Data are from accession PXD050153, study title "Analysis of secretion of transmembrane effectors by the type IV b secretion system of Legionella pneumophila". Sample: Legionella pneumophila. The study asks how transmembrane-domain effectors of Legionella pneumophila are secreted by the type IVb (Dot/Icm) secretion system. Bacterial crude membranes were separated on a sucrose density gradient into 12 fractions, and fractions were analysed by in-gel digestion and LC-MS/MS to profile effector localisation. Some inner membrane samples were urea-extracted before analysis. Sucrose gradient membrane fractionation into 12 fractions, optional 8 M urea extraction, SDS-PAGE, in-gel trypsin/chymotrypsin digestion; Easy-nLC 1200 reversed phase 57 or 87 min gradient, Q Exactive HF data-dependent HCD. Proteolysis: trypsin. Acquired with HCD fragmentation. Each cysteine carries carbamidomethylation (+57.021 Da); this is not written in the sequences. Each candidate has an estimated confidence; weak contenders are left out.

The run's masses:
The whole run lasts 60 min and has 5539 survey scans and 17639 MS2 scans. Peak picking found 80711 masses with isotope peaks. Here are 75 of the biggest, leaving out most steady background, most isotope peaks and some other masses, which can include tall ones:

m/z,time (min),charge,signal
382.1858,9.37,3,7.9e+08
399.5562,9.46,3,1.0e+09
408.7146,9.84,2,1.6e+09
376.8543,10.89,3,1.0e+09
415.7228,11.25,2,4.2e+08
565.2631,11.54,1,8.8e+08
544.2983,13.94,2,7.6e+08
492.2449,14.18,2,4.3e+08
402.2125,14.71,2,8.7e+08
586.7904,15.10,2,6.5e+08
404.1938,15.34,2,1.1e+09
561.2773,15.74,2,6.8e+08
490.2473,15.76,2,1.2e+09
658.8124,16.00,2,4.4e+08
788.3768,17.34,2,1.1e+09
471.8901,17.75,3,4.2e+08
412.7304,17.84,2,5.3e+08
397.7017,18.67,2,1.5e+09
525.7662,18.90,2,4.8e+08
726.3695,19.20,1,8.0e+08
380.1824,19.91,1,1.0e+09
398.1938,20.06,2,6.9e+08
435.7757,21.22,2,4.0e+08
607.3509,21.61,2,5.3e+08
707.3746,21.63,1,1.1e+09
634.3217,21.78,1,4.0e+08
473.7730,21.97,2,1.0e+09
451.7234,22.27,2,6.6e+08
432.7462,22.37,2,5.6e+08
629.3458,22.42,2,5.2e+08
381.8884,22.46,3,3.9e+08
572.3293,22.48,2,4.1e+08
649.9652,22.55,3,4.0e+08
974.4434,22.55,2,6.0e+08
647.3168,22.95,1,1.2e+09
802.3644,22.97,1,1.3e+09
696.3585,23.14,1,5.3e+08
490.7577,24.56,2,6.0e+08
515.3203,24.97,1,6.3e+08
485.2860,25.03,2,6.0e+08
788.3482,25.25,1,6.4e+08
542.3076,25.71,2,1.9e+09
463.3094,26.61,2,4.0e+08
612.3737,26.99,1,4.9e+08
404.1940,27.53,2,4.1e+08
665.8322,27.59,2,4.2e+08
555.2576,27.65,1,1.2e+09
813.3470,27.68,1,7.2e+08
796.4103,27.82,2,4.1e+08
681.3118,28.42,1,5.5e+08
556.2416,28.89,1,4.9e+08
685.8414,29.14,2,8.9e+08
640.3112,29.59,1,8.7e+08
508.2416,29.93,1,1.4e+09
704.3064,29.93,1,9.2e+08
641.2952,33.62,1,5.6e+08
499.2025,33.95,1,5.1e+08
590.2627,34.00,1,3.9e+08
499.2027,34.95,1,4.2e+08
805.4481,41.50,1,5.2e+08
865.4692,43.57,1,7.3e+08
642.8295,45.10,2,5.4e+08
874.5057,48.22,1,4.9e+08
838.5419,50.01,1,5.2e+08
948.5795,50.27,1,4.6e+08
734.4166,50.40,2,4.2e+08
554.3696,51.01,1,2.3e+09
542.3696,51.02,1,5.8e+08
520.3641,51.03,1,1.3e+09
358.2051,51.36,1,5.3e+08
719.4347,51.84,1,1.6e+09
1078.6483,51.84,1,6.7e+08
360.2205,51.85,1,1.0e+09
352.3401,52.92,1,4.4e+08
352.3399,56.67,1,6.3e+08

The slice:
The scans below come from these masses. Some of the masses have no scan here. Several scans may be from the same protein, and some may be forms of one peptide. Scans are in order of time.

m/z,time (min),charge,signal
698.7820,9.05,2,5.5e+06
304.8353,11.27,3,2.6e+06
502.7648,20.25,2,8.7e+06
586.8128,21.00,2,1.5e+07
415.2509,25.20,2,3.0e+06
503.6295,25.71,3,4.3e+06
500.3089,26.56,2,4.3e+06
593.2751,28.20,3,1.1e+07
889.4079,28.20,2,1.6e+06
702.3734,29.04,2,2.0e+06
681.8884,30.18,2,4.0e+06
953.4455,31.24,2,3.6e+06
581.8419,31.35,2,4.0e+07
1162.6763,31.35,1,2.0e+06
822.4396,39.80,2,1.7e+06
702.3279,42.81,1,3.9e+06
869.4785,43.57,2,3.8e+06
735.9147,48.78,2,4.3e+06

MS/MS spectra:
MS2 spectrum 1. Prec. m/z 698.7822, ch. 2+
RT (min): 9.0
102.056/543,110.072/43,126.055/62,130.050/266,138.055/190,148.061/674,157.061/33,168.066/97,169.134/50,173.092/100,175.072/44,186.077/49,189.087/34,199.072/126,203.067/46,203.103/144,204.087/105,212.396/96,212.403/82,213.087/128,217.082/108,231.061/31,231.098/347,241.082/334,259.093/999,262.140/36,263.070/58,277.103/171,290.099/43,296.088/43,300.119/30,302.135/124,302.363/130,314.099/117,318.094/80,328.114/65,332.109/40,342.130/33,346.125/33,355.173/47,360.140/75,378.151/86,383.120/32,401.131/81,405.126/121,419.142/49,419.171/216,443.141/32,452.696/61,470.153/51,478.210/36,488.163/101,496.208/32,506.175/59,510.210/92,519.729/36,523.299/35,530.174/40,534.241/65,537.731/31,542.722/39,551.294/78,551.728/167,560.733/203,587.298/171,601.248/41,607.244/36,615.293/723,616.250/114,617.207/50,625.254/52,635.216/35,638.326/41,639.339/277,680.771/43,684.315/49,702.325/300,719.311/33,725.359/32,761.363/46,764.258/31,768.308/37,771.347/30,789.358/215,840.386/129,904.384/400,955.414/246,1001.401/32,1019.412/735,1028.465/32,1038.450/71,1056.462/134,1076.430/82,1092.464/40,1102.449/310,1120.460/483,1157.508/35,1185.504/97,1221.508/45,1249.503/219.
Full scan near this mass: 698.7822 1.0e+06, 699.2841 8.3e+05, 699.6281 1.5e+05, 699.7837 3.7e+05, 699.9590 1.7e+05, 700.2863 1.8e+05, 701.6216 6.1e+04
Peak assignments: 102.056 = imm(E); 130.050 = y1-H2O+; 148.061 = y1+; 157.061 = internal SS-H2O; 175.072 = internal SS; 189.087 = internal DT-CO; 199.072 = b2-CH4SO+; 203.067 = internal SD; 203.103 = internal TE-CO; 213.087 = internal TE-H2O; 217.082 = internal DT; 231.061 = internal DD; 231.098 = internal TE; 259.093 = y2-H2O+; 263.070 = b2+; 277.103 = y2+; 290.099 = internal SSD; 314.099 = internal DDT-H2O; 318.094 = internal SDD; 328.114 = internal DTE-H2O; 332.109 = internal DDT; 346.125 = internal DTE; 355.173 = b3-CH4SO+; 360.140 = y3-H2O+; 378.151 = y3+; 405.126 = internal SSDD; 419.142 = internal SDDT; 419.171 = b3+; 452.696 = b8++; 510.210 = b9++; 551.294 = b5-CH4SO+; 551.728 = b10-H2O++; 560.733 = b10++; 587.298 = a5+; 601.248 = internal PVSSDD; 615.293 = b5+; 616.250 = b11-H2O++; 625.254 = b11++; 638.326 = b6-CH4SO+; 684.315 = b6-H2O+; 702.325 = b6+; 725.359 = b7-CH4SO+; 761.363 = a7+; 764.258 = y7-H2O+; 771.347 = b7-H2O+; 789.358 = b7+; 840.386 = b8-CH4SO+; 904.384 = b8+; 955.414 = b9-CH4SO+; 1001.401 = b9-H2O+; 1019.412 = b9+; 1056.462 = b10-CH4SO+; 1092.464 = a10+; 1102.449 = b10-H2O+; 1120.460 = b10+; 1185.504 = b11-CH4SO+; 1221.508 = a11+; 1249.503 = b11+
Suggested sequence: M[+15.9949]DRPVSSDDTEE
Conf.: fairly confident, 95%
Runners-up: DM[+15.9949]RPVSSDDTEE [doubtful, 5%]
These differ by one swap of neighbours.

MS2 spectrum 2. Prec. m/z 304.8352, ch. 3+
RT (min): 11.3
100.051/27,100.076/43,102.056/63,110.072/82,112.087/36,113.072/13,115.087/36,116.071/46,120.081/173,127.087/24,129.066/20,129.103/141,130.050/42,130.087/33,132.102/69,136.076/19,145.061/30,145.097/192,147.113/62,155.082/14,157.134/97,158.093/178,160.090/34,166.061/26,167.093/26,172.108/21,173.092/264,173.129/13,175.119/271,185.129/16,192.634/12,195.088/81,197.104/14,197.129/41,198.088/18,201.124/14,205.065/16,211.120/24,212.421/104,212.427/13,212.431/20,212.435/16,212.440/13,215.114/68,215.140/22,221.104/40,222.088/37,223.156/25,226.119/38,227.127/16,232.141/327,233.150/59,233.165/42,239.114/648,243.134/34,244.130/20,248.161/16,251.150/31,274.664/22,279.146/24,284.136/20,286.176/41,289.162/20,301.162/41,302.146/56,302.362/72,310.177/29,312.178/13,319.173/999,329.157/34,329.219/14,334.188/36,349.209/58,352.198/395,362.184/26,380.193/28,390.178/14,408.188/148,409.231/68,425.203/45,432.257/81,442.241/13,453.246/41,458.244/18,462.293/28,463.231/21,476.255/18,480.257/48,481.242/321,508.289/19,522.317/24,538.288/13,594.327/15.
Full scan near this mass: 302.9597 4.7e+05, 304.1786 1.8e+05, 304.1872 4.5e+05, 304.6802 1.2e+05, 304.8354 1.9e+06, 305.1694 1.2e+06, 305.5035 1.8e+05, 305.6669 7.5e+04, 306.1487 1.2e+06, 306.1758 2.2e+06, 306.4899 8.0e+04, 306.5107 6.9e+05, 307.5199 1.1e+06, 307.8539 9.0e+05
Peak assignments: 102.056 = imm(E); 110.072 = imm(H); 112.087 = imm(R-NH3); 145.061 = internal SG; 158.093 = y1-NH3+; 160.090 = y3++; 173.129 = internal IS-CO; 175.119 = y1+; 201.124 = internal IS; 211.120 = a2+; 215.114 = y2-NH3+; 215.140 = internal IE-CO; 221.104 = b2-H2O+; 223.156 = internal HI-CO; 232.141 = y2+; 239.114 = b2+; 243.134 = internal IE; 251.150 = internal HI; 301.162 = y3-H2O+; 302.146 = y3-NH3+; 319.173 = y3+; 334.188 = b3-H2O+; 352.198 = b3+; 362.184 = internal HIE-H2O; 380.193 = internal HIE; 432.257 = y4+; 453.246 = a4+; 463.231 = b4-H2O+; 481.242 = b4+; 594.327 = b5+
Suggested sequence: THIEISGR
Conf.: confident, 99%

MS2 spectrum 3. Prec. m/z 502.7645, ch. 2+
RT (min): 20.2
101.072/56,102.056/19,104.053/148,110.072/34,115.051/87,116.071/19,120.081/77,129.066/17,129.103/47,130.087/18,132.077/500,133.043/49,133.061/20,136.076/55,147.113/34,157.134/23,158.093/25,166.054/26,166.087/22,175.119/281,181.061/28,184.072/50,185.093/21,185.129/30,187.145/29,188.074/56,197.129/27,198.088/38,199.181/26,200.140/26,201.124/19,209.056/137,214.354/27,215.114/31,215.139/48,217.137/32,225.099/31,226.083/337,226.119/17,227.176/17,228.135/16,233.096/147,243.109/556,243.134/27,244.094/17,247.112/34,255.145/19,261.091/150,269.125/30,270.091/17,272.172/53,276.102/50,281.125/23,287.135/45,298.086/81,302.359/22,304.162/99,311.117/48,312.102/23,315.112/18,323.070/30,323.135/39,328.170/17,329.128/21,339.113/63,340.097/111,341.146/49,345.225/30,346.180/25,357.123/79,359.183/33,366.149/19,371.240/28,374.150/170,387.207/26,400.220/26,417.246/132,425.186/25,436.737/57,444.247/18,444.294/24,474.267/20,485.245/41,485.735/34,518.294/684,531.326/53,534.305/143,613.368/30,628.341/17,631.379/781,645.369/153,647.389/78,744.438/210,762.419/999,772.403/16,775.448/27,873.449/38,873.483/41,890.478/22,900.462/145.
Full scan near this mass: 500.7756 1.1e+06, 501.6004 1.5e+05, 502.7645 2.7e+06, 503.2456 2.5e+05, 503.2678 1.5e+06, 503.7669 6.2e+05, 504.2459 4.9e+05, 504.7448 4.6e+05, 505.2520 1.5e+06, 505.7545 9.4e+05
Peak assignments: 101.072 = imm(Q); 102.056 = imm(E); 104.053 = imm(M); 158.093 = y1-NH3+; 175.119 = y1+; 187.145 = internal IT-CO; 197.129 = internal IT-H2O; 215.114 = a2+; 215.139 = internal IT; 225.099 = b2-H2O+; 226.083 = b2-NH3+; 243.109 = b2+; 243.134 = internal IE; 287.135 = y2-NH3+; 304.162 = y2+; 328.170 = internal MIT-H2O; 346.180 = internal MIT; 357.123 = b3-NH3+; 374.150 = b3+; 400.220 = y3-NH3+; 417.246 = y3+; 436.737 = y7-H2O++; 518.294 = y4+; 613.368 = y5-H2O+; 631.379 = y5+; 762.419 = y6+; 873.449 = y7-NH3+; 890.478 = y7+
Suggested sequence: NQMITIER
Conf.: confident, 99%

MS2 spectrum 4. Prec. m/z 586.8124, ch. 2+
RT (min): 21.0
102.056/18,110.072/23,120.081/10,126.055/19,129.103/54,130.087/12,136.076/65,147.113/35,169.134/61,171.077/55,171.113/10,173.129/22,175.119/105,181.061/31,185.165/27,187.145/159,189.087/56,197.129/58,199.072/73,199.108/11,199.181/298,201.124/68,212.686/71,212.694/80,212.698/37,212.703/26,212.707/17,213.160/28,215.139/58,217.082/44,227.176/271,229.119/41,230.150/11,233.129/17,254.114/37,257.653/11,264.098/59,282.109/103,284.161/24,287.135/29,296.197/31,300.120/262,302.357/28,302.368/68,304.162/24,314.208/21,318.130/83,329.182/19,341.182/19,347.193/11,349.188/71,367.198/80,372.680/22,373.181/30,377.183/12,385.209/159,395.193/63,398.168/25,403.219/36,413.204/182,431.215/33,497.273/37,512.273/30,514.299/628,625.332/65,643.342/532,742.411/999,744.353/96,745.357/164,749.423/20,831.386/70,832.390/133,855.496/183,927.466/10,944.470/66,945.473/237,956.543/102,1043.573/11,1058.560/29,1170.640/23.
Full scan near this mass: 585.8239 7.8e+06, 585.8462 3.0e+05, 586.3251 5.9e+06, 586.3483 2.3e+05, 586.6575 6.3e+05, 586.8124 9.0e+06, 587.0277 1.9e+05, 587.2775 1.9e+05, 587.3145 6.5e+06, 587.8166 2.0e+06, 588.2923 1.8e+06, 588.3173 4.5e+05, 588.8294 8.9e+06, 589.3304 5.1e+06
Peak assignments: 102.056 = a1+; 175.119 = y1+; 185.165 = internal IV-CO; 187.145 = internal TI-CO; 189.087 = a2+; 197.129 = internal TI-H2O; 199.072 = b2-H2O+; 201.124 = internal VE-CO; 213.160 = internal IV; 215.139 = internal TI; 217.082 = b2+; 229.119 = internal VE; 287.135 = y2-NH3+; 296.197 = internal TIV-H2O; 300.120 = b3-H2O+; 304.162 = y2+; 314.208 = internal TIV; 318.130 = b3+; 403.219 = a4+; 413.204 = b4-H2O+; 431.215 = b4+; 497.273 = y4-NH3+; 512.273 = b5-H2O+; 514.299 = y4+; 625.332 = y5-H2O+; 643.342 = y5+; 742.411 = y6+; 855.496 = y7+; 956.543 = y8+; 1043.573 = y9+
Suggested sequence: ESTIVEPIER
Conf.: confident, 99%
Likely also present: ILLSPNADEAK (2+, m/z 585.82): 147.113 = y1+; 227.176 = b2+; 347.193 = y3+; 744.353 = y7+; 831.386 = y8+; 944.470 = y9+

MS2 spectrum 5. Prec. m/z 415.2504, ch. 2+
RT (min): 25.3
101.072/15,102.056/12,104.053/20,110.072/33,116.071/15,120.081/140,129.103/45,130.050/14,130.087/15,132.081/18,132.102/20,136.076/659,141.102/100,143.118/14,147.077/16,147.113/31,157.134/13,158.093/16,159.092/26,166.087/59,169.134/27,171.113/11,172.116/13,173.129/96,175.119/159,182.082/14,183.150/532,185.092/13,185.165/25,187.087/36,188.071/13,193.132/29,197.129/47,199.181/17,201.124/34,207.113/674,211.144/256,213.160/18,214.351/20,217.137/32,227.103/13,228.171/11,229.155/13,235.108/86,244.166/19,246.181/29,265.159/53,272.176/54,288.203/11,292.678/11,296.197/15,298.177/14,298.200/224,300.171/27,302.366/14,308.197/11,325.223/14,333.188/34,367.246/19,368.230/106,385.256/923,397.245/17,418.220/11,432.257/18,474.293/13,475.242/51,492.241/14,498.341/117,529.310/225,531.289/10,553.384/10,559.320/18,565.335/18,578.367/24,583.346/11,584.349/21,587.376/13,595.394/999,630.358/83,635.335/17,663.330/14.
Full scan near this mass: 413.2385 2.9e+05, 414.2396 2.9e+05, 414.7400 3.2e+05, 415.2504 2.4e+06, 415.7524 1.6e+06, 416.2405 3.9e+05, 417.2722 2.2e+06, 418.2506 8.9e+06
Peak assignments: 136.076 = imm(Y); 158.093 = y1-NH3+; 175.119 = y1+; 183.150 = internal PL-CO; 207.113 = a2+; 211.144 = internal PL; 235.108 = b2+; 288.203 = y2+; 298.200 = y5++; 308.197 = internal PLP; 367.246 = y3-H2O+; 368.230 = y3-NH3+; 385.256 = y3+; 498.341 = y4+; 578.367 = y5-NH3+; 595.394 = y5+
Suggested sequence: AYPLPIR
Conf.: fairly confident, 90%

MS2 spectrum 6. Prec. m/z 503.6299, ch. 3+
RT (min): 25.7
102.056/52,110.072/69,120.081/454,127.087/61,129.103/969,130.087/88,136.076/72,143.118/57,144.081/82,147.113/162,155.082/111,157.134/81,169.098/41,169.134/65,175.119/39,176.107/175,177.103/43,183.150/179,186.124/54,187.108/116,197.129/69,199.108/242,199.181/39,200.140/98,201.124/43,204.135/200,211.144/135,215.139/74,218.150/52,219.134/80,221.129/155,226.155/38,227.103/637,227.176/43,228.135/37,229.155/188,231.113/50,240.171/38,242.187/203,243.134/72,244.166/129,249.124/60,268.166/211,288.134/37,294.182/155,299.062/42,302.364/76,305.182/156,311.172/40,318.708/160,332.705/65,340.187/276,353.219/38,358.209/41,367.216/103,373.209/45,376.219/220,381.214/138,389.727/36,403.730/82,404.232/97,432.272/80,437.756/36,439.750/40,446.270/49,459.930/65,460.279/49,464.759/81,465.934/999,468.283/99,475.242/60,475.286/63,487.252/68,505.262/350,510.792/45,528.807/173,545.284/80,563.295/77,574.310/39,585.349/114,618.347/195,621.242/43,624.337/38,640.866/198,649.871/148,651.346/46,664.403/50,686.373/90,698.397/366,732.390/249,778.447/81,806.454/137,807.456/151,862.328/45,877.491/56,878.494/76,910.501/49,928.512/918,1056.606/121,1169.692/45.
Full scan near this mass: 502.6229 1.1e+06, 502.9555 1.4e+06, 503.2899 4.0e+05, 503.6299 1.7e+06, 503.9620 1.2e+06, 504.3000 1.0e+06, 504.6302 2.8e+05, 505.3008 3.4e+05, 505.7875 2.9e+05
Peak assignments: 102.056 = imm(E); 129.103 = y1-H2O+; 130.087 = y1-NH3+; 147.113 = y1+; 183.150 = a2+; 186.124 = y2-H2O+; 187.108 = y2-NH3+; 204.135 = y2+; 211.144 = b2+; 305.182 = y3+; 311.172 = internal PVN; 340.187 = b3+; 358.209 = y4-H2O+; 376.219 = y4+; 437.756 = b8-NH3++; 446.270 = b8++; 464.759 = y9++; 465.934 = y13+++; 468.283 = internal PEIK; 487.252 = y5-H2O+; 505.262 = y5+; 528.807 = y10++; 585.349 = y11++; 618.347 = y6+; 624.337 = internal PVNIEA; 640.866 = y12-H2O++; 649.871 = y12++; 664.403 = internal PEIKPV; 698.397 = y13++; 732.390 = y7+; 910.501 = y9-H2O+; 928.512 = y9+; 1056.606 = y10+; 1169.692 = y11+
Suggested sequence: IPEIKPVNIEATGK
Conf.: confident, 99%

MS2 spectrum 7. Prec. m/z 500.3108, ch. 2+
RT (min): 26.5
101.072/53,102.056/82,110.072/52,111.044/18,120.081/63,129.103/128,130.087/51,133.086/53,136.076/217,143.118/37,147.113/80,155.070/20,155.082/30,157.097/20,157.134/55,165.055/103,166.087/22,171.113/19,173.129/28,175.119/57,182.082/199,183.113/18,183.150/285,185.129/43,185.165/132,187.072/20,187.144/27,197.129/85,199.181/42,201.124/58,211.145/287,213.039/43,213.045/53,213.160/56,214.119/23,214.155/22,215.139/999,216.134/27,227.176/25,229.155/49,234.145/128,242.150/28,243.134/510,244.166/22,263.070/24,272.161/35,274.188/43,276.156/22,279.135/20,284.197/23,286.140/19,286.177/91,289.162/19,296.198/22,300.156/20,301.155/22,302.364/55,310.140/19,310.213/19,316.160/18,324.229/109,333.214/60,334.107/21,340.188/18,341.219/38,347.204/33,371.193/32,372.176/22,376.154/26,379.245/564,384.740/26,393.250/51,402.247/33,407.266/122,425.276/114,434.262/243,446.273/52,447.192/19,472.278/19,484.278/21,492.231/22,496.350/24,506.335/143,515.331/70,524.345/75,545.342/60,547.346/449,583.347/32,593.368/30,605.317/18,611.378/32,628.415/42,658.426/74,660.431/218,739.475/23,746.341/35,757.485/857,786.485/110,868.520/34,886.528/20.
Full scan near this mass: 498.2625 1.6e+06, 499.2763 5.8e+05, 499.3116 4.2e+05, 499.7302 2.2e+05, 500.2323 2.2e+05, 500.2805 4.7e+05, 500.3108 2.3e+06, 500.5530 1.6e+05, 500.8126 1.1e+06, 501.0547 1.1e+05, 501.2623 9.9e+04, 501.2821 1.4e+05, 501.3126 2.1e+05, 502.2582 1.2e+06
Peak assignments: 102.056 = imm(E); 129.103 = y1-H2O+; 130.087 = y1-NH3+; 147.113 = y1+; 173.129 = internal TV-CO; 183.113 = internal TV-H2O; 183.150 = internal PL-CO; 199.181 = internal LI-CO; 201.124 = internal TV; 211.145 = internal PL; 215.139 = a2+; 216.134 = y2-H2O+; 227.176 = internal LI; 234.145 = y2+; 243.134 = b2+; 324.229 = internal PLI; 333.214 = y3+; 340.188 = b3+; 379.245 = y7++; 425.276 = internal PLIT; 434.262 = y4+; 524.345 = internal PLITV; 547.346 = y5+; 611.378 = internal PLITVS; 660.431 = y6+; 739.475 = y7-H2O+; 757.485 = y7+; 868.520 = y8-H2O+; 886.528 = y8+
Suggested sequence: IEPLITVSK
Conf.: confident, 99%

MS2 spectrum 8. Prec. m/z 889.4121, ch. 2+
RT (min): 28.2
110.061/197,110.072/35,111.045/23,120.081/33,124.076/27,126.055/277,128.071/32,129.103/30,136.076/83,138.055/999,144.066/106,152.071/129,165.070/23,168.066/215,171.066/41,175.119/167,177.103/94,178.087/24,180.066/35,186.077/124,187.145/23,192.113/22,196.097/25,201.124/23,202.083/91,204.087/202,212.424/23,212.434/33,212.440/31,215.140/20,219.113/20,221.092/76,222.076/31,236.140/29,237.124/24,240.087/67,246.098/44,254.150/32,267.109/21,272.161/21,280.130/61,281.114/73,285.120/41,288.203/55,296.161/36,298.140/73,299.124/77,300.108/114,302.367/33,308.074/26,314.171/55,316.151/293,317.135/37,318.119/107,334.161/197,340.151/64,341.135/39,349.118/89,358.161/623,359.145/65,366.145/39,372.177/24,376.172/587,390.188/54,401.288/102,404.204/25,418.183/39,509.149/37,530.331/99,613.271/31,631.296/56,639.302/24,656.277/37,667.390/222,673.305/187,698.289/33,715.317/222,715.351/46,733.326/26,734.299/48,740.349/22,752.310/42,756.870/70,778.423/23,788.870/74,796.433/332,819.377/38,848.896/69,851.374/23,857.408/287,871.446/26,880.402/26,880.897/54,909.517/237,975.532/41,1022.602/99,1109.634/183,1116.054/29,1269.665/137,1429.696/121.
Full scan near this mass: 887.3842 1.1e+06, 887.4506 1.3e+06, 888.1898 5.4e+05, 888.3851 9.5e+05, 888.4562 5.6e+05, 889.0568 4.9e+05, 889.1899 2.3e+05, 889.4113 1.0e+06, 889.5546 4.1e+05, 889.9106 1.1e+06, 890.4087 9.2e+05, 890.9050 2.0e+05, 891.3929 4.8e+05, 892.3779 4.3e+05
Peak assignments: 110.072 = imm(H); 175.119 = y1+; 202.083 = b2+; 285.120 = b3-CH4SO+; 288.203 = y2+; 349.118 = b3+; 401.288 = y3+; 509.149 = b4+; 530.331 = y4+; 667.390 = y5+; 715.351 = y11++; 756.870 = y12-CH4SO++; 778.423 = y6-H2O+; 788.870 = y12++; 796.433 = y6+; 857.408 = precursor-CH4SO++; 880.402 = precursor-H2O++; 880.897 = precursor-NH3++; 909.517 = y7+; 1022.602 = y8+; 1109.634 = y9+; 1269.665 = y10+; 1429.696 = y11+
Suggested sequence: SNM[+15.9949]CCSLIEHELIR
Conf.: confident, 99%

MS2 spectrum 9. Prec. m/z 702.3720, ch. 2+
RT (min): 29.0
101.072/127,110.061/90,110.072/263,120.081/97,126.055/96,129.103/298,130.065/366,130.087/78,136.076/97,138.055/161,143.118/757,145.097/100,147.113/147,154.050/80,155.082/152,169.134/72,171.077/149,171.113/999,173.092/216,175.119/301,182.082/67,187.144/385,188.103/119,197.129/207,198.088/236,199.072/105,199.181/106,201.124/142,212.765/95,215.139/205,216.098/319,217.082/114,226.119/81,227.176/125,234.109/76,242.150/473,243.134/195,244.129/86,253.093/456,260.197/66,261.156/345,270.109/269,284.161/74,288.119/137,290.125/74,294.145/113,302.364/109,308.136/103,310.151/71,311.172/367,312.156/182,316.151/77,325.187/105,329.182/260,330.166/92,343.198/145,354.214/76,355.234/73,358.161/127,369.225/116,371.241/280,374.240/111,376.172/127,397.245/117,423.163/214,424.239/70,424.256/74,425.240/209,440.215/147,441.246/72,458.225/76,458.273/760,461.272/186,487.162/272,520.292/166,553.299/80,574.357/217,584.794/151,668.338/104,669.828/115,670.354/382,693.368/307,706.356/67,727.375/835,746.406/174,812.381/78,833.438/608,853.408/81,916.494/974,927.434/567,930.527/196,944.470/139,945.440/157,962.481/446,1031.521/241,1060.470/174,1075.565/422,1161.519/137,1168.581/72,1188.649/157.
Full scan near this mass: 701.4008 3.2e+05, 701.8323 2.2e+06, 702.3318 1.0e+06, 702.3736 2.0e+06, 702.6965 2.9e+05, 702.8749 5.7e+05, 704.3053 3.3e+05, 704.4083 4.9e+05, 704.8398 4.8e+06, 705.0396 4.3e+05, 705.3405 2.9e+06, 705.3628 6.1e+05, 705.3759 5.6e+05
Peak assignments: 101.072 = a1+; 129.103 = y1-H2O+; 130.087 = y1-NH3+; 147.113 = y1+; 188.103 = a2+; 198.088 = b2-H2O+; 199.072 = b2-NH3+; 216.098 = b2+; 244.129 = y2-NH3+; 261.156 = y2+; 311.172 = b3-H2O+; 312.156 = b3-NH3+; 316.151 = internal DLS; 329.182 = b3+; 330.166 = internal LES; 374.240 = y3+; 424.256 = b4-H2O+; 425.240 = b4-NH3+; 461.272 = y4+; 553.299 = b5-H2O+; 574.357 = y5+; 693.368 = precursor-H2O++; 746.406 = y7+; 812.381 = b8-H2O+; 833.438 = y8+; 944.470 = y9-H2O+; 962.481 = y9+; 1075.565 = y10+; 1188.649 = y11+
Suggested sequence: QSILESGDLSINK
Conf.: confident, 99%

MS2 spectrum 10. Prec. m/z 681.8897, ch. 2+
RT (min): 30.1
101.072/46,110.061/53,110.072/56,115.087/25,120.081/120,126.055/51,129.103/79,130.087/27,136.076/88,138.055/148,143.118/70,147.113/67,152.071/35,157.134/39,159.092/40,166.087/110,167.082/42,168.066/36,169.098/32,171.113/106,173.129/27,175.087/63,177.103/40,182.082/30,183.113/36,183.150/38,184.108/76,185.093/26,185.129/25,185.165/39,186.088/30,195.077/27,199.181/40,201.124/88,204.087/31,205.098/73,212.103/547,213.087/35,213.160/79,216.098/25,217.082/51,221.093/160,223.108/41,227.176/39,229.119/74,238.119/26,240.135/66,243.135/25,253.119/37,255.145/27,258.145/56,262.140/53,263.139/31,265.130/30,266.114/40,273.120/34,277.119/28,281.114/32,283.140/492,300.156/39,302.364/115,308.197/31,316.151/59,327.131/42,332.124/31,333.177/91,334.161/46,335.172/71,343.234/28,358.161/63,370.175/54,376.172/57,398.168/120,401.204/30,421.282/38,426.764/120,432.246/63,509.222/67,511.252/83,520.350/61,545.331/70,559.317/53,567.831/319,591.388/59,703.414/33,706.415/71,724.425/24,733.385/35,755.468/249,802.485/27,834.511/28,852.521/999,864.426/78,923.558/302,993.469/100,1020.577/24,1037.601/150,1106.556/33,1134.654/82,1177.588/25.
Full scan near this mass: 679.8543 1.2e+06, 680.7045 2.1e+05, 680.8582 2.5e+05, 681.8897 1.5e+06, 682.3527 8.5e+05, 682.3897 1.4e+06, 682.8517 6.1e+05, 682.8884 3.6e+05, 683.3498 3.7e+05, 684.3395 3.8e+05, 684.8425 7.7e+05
Peak assignments: 129.103 = y1-H2O+; 130.087 = y1-NH3+; 147.113 = y1+; 201.124 = a2+; 229.119 = b2+; 262.140 = y2+; 283.140 = internal PNA; 308.197 = internal PPI; 316.151 = y3-NH3+; 327.131 = internal DPN; 333.177 = y3+; 398.168 = internal DPNA; 421.282 = internal PPIL; 426.764 = y8++; 432.246 = y4+; 511.252 = b5+; 520.350 = internal PPILV; 545.331 = y5+; 559.317 = y11-NH3++; 567.831 = y11++; 591.388 = internal PPILVA; 755.468 = y7+; 834.511 = y8-H2O+; 852.521 = y8+; 923.558 = y9+; 1020.577 = y10-NH3+; 1037.601 = y10+; 1134.654 = y11+
Suggested sequence: IDPNAPPILVADK
Conf.: confident, 99%

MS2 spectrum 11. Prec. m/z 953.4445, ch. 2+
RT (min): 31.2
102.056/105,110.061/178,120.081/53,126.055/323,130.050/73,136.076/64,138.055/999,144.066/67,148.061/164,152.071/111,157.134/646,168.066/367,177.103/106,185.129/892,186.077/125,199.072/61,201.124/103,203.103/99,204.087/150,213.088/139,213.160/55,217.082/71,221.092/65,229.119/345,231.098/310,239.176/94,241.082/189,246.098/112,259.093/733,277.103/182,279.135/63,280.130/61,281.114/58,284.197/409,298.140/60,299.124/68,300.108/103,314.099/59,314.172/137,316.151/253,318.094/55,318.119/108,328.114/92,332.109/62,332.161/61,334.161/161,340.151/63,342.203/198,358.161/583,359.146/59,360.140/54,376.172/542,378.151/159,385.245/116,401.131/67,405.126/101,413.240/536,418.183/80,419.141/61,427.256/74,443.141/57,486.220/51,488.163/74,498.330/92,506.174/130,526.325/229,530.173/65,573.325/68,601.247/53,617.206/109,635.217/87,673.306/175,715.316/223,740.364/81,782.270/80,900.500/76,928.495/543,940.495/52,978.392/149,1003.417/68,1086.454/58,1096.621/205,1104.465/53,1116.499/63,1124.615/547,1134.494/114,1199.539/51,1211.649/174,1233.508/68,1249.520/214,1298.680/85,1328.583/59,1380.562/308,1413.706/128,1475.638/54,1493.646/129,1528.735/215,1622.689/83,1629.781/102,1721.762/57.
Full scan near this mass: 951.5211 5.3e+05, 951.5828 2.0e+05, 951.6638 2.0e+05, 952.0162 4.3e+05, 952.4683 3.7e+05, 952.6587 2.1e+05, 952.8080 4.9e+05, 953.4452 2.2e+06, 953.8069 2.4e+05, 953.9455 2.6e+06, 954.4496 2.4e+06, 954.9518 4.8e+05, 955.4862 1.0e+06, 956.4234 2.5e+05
Against scan 1, this peptide measures about 509.32 Da heavier. Recurring here: scan 1's y1+, y2+ and y3+. Shifted by that mass: scan 1's b3+ to 928.495 (b8+ here), b5+ to 1124.615 (b10+ here), b6+ to 1211.649 (b11+ here), b7+ to 1298.680 (b12+ here), b8+ to 1413.706 (b13+ here).
Peak assignments: 102.056 = imm(E); 130.050 = y1-H2O+; 148.061 = y1+; 157.134 = a2+; 185.129 = b2+; 199.072 = internal DT-H2O; 201.124 = internal VE-CO; 203.103 = internal TE-CO; 213.088 = internal TE-H2O; 213.160 = internal IV; 217.082 = internal DT; 229.119 = internal VE; 231.098 = internal TE; 259.093 = y2-H2O+; 277.103 = y2+; 284.197 = b3+; 314.099 = internal DDT-H2O; 318.094 = internal SDD; 332.109 = internal DDT; 342.203 = internal IVE; 360.140 = y3-H2O+; 378.151 = y3+; 385.245 = a4+; 405.126 = internal SSDD; 413.240 = b4+; 419.141 = internal SDDT; 486.220 = internal PVSSD; 498.330 = a5+; 526.325 = b5+; 601.247 = internal PVSSDD; 782.270 = y7+; 900.500 = a8+; 928.495 = b8+; 978.392 = y9+; 1096.621 = a10+; 1124.615 = b10+; 1134.494 = y10+; 1211.649 = b11+; 1249.520 = y11+; 1298.680 = b12+; 1380.562 = y12+; 1413.706 = b13+; 1475.638 = y13-H2O+; 1493.646 = y13+; 1528.735 = b14+; 1622.689 = y14+; 1629.781 = b15+; 1721.762 = y15+
Suggested sequence: AIVELMDRPVSSDDTEE
Conf.: confident, 99%

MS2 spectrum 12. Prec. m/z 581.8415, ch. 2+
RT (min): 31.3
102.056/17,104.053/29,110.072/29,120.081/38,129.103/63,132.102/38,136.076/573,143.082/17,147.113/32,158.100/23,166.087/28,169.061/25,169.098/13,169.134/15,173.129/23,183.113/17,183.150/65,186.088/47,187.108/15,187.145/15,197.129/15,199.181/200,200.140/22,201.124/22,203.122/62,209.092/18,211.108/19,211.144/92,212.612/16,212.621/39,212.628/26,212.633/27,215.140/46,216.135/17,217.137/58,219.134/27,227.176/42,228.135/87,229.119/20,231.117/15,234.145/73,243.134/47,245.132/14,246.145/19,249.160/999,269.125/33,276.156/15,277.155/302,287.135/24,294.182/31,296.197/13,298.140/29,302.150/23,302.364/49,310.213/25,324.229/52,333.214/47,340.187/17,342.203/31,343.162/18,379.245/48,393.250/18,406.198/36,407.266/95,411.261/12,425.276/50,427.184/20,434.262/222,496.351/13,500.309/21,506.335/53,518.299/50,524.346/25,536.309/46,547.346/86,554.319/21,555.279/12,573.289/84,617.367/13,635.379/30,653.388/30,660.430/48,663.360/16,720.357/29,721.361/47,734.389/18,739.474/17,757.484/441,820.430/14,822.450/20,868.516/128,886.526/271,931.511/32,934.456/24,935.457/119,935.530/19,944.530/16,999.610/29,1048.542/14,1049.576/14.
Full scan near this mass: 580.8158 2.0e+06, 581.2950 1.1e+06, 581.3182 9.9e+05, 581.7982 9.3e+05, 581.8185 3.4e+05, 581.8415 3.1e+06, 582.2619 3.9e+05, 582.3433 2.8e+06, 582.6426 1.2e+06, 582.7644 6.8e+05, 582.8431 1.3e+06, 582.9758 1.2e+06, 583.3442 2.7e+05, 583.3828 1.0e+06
Relative to scan 7, the neutral mass is about 163.06 Da heavier. Recurring here: scan 7's y2+, y3+, y4+, y5+, y6+, y7+, y7++ and y8+. Moved by the same mass: that scan's b2+ to 406.198 (b3+ here).
Peak assignments: 102.056 = imm(E); 129.103 = y1-H2O+; 136.076 = imm(Y); 147.113 = y1+; 169.098 = internal VS-H2O; 173.129 = internal TV-CO; 183.113 = internal TV-H2O; 183.150 = internal PL-CO; 187.108 = internal VS; 187.145 = internal IT-CO; 197.129 = internal IT-H2O; 199.181 = internal LI-CO; 201.124 = internal TV; 211.144 = internal PL; 215.140 = internal IT; 216.135 = y2-H2O+; 227.176 = internal LI; 234.145 = y2+; 243.134 = internal IE; 249.160 = a2+; 277.155 = b2+; 324.229 = internal PLI; 333.214 = y3+; 340.187 = internal IEP; 379.245 = y7++; 406.198 = b3+; 425.276 = internal PLIT; 434.262 = y4+; 500.309 = y9++; 524.346 = internal PLITV; 547.346 = y5+; 660.430 = y6+; 739.474 = y7-H2O+; 757.484 = y7+; 868.516 = y8-H2O+; 886.526 = y8+; 999.610 = y9+
Suggested sequence: YIEPLITVSK
Conf.: confident, 99%

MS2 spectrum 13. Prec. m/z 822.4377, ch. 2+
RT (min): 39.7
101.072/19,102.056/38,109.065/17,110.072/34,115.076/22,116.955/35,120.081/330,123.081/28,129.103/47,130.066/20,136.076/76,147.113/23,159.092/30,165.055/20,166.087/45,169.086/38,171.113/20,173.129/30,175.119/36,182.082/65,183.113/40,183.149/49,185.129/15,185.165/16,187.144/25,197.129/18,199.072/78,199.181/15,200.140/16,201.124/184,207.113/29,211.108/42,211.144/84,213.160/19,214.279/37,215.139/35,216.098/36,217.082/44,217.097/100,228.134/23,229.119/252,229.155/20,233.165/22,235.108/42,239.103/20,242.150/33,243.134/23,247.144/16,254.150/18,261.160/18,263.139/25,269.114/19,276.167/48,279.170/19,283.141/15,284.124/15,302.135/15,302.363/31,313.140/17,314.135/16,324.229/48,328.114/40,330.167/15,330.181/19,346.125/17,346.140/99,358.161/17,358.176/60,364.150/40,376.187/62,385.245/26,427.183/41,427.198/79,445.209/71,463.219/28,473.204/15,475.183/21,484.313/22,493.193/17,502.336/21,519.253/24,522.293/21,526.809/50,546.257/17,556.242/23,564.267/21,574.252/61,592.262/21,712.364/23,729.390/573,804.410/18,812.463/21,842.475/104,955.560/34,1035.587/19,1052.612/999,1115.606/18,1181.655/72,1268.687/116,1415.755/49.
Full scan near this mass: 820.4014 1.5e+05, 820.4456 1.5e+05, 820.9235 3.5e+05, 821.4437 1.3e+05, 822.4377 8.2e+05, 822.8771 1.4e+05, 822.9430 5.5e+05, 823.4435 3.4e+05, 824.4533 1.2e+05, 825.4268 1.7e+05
Peak assignments: 102.056 = a1+; 120.081 = imm(F); 175.119 = y1+; 183.149 = internal PL-CO; 199.072 = internal SE-H2O; 200.140 = internal IN-CO; 201.124 = a2+; 207.113 = internal FS-CO; 211.108 = b2-H2O+; 211.144 = internal PL; 217.082 = internal SE; 217.097 = internal FS-H2O; 228.134 = internal IN; 229.119 = b2+; 235.108 = internal FS; 247.144 = internal VF; 276.167 = y2+; 314.135 = internal SEP; 324.229 = internal PLL; 346.140 = internal FSE-H2O; 358.176 = b3-H2O+; 364.150 = internal FSE; 376.187 = b3+; 445.209 = b4-H2O+; 463.219 = b4+; 519.253 = y4+; 526.809 = y9++; 564.267 = a5+; 574.252 = b5-H2O+; 592.262 = b5+; 712.364 = y6-NH3+; 729.390 = y6+; 842.475 = y7+; 955.560 = y8+; 1035.587 = y9-NH3+; 1052.612 = y9+; 1181.655 = y10+; 1268.687 = y11+; 1415.755 = y12+
Suggested sequence: EVFSEPLLPINETR
Conf.: confident, 99%

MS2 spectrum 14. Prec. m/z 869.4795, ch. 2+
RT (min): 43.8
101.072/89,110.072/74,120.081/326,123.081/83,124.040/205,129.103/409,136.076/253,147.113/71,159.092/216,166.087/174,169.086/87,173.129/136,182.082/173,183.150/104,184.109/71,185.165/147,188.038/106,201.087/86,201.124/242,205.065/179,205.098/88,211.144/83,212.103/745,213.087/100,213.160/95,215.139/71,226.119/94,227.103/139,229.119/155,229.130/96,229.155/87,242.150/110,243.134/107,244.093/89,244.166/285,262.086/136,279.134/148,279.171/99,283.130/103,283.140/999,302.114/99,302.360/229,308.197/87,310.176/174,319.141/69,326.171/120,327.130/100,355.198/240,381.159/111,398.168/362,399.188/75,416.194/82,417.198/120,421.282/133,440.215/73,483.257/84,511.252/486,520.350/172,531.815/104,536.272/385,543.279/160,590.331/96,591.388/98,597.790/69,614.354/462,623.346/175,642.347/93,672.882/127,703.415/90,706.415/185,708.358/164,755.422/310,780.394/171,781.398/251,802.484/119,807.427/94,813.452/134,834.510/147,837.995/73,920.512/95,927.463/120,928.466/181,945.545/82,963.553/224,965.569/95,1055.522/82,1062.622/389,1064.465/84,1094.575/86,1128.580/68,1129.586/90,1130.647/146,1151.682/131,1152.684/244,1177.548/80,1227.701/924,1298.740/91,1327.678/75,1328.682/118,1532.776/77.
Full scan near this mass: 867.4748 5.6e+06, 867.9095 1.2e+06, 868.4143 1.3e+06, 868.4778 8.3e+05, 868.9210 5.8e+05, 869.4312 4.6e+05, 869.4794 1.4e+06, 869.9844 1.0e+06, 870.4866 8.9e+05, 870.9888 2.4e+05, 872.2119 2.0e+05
Relative to scan 10, the neutral mass is about 375.18 Da heavier. Recurring here: scan 10's b2+ and b5+. Shifted by that mass: scan 10's y3+ to 708.358 (y6+ here), y4+ to 807.427 (y7+ here), y5+ to 920.512 (y8+ here), y7+ to 1130.647 (y10+ here), y8+ to 1227.701 (y11+ here).
Peak assignments: 120.081 = imm(F); 166.087 = y1+; 201.124 = a2+; 229.119 = b2+; 283.140 = internal PNA; 308.197 = internal PPI; 326.171 = b3+; 327.130 = internal DPN; 398.168 = internal DPNA; 421.282 = internal PPIL; 440.215 = b4+; 483.257 = a5+; 511.252 = b5+; 520.350 = internal PPILV; 590.331 = internal PNAPPI; 591.388 = internal PPILVA; 614.354 = y11++; 672.882 = b13++; 708.358 = y6+; 755.422 = y14++; 807.427 = y7+; 920.512 = y8+; 1130.647 = y10+; 1227.701 = y11+; 1298.740 = y12+
Suggested sequence: IDPNAPPILVADKEVF
Conf.: confident, 99%

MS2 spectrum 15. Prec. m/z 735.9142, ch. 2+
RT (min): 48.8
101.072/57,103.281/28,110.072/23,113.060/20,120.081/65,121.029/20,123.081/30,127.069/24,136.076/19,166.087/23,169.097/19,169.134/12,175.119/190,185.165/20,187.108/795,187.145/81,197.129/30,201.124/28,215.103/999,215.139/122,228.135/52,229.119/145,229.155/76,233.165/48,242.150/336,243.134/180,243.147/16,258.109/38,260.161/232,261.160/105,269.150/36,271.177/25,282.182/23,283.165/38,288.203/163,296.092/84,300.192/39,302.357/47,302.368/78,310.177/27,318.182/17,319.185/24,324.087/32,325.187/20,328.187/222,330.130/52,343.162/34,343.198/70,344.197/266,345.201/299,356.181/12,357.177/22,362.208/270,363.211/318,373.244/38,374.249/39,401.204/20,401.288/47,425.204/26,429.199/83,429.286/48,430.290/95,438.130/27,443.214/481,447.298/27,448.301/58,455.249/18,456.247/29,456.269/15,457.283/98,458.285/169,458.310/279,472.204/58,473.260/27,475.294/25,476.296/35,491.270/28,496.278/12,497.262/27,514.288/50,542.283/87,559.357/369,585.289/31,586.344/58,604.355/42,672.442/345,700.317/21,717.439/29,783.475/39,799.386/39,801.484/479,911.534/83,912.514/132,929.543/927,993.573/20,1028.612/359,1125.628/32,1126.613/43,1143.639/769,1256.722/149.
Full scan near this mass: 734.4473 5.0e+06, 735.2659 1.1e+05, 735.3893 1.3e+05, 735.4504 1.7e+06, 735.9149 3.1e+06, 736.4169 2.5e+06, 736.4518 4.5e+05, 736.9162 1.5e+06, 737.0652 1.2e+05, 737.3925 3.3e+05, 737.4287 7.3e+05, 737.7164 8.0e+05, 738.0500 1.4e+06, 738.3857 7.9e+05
Peak assignments: 101.072 = imm(Q); 175.119 = y1+; 187.108 = a2+; 187.145 = internal LT-CO; 197.129 = internal LT-H2O; 201.124 = internal ID-CO; 215.103 = b2+; 215.139 = internal LT; 228.135 = internal VQ; 229.119 = internal ID; 243.134 = internal EL; 258.109 = internal QE; 271.177 = y2-NH3+; 288.203 = y2+; 300.192 = a3+; 310.177 = b3-H2O+; 328.187 = b3+; 343.162 = internal DVQ; 357.177 = internal VQE; 401.204 = internal ELTG; 401.288 = y3+; 425.204 = b4-H2O+; 443.214 = b4+; 456.247 = internal IDVQ; 456.269 = y8-H2O++; 458.310 = y4+; 472.204 = internal DVQE; 514.288 = a5+; 542.283 = b5+; 559.357 = y5+; 672.442 = y6+; 783.475 = y7-H2O+; 799.386 = b7+; 801.484 = y7+; 911.534 = y8-H2O+; 912.514 = y8-NH3+; 929.543 = y8+; 1028.612 = y9+; 1125.628 = y10-H2O+; 1126.613 = y10-NH3+; 1143.639 = y10+; 1256.722 = y11+
Suggested sequence: DVIDVQELTGIIR
Conf.: confident, 99%

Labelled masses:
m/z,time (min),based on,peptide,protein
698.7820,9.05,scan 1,M[+15.9949]DRPVSSDDTEE,rplQ
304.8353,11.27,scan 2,THIEISGR,Alkaline phosphatase family protein (A0AAN5T1J1)
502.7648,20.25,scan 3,NQMITIER,dotL
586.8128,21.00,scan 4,ESTIVEPIER,dotL
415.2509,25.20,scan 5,AYPLPIR,Alkaline phosphatase family protein (A0AAN5T1J1)
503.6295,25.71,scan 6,IPEIKPVNIEATGK,Alkaline phosphatase family protein (A0AAN5T1J1)
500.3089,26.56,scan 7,IEPLITVSK,rplQ
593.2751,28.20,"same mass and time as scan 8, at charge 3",SNM[+15.9949]CCSLIEHELIR,rplQ
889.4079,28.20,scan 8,SNM[+15.9949]CCSLIEHELIR,rplQ
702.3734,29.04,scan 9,QSILESGDLSINK,dotL
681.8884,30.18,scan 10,IDPNAPPILVADK,dotL
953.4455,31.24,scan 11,AIVELMDRPVSSDDTEE,rplQ
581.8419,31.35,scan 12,YIEPLITVSK,rplQ
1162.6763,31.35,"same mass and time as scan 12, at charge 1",YIEPLITVSK,rplQ
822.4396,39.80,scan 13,EVFSEPLLPINETR,dotL
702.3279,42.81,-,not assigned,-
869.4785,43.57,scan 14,IDPNAPPILVADKEVF,dotL
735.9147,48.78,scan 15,DVIDVQELTGIIR,dotL

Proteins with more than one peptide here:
- Scans 1, 7, 8, 11 and 12: 5 peptides of Large ribosomal subunit protein bL17 (rplQ, Q5ZYL7). These scans cover residues 22-35, 47-56 and 111-127 of its 127 residues.
- Scans 2, 5 and 6: 3 peptides of Alkaline phosphatase family protein (JBJ86_07680, A0AAN5T1J1). These scans cover residues 130-137, 364-377 and 436-442 of its 553 residues.
- Scans 3, 4, 9, 10, 13, 14 and 15: 7 peptides of Type 4 coupling protein DotL (dotL, Q5ZYC6). These scans cover residues 609-621, 637-646, 683-717 and 749-761 of its 783 residues.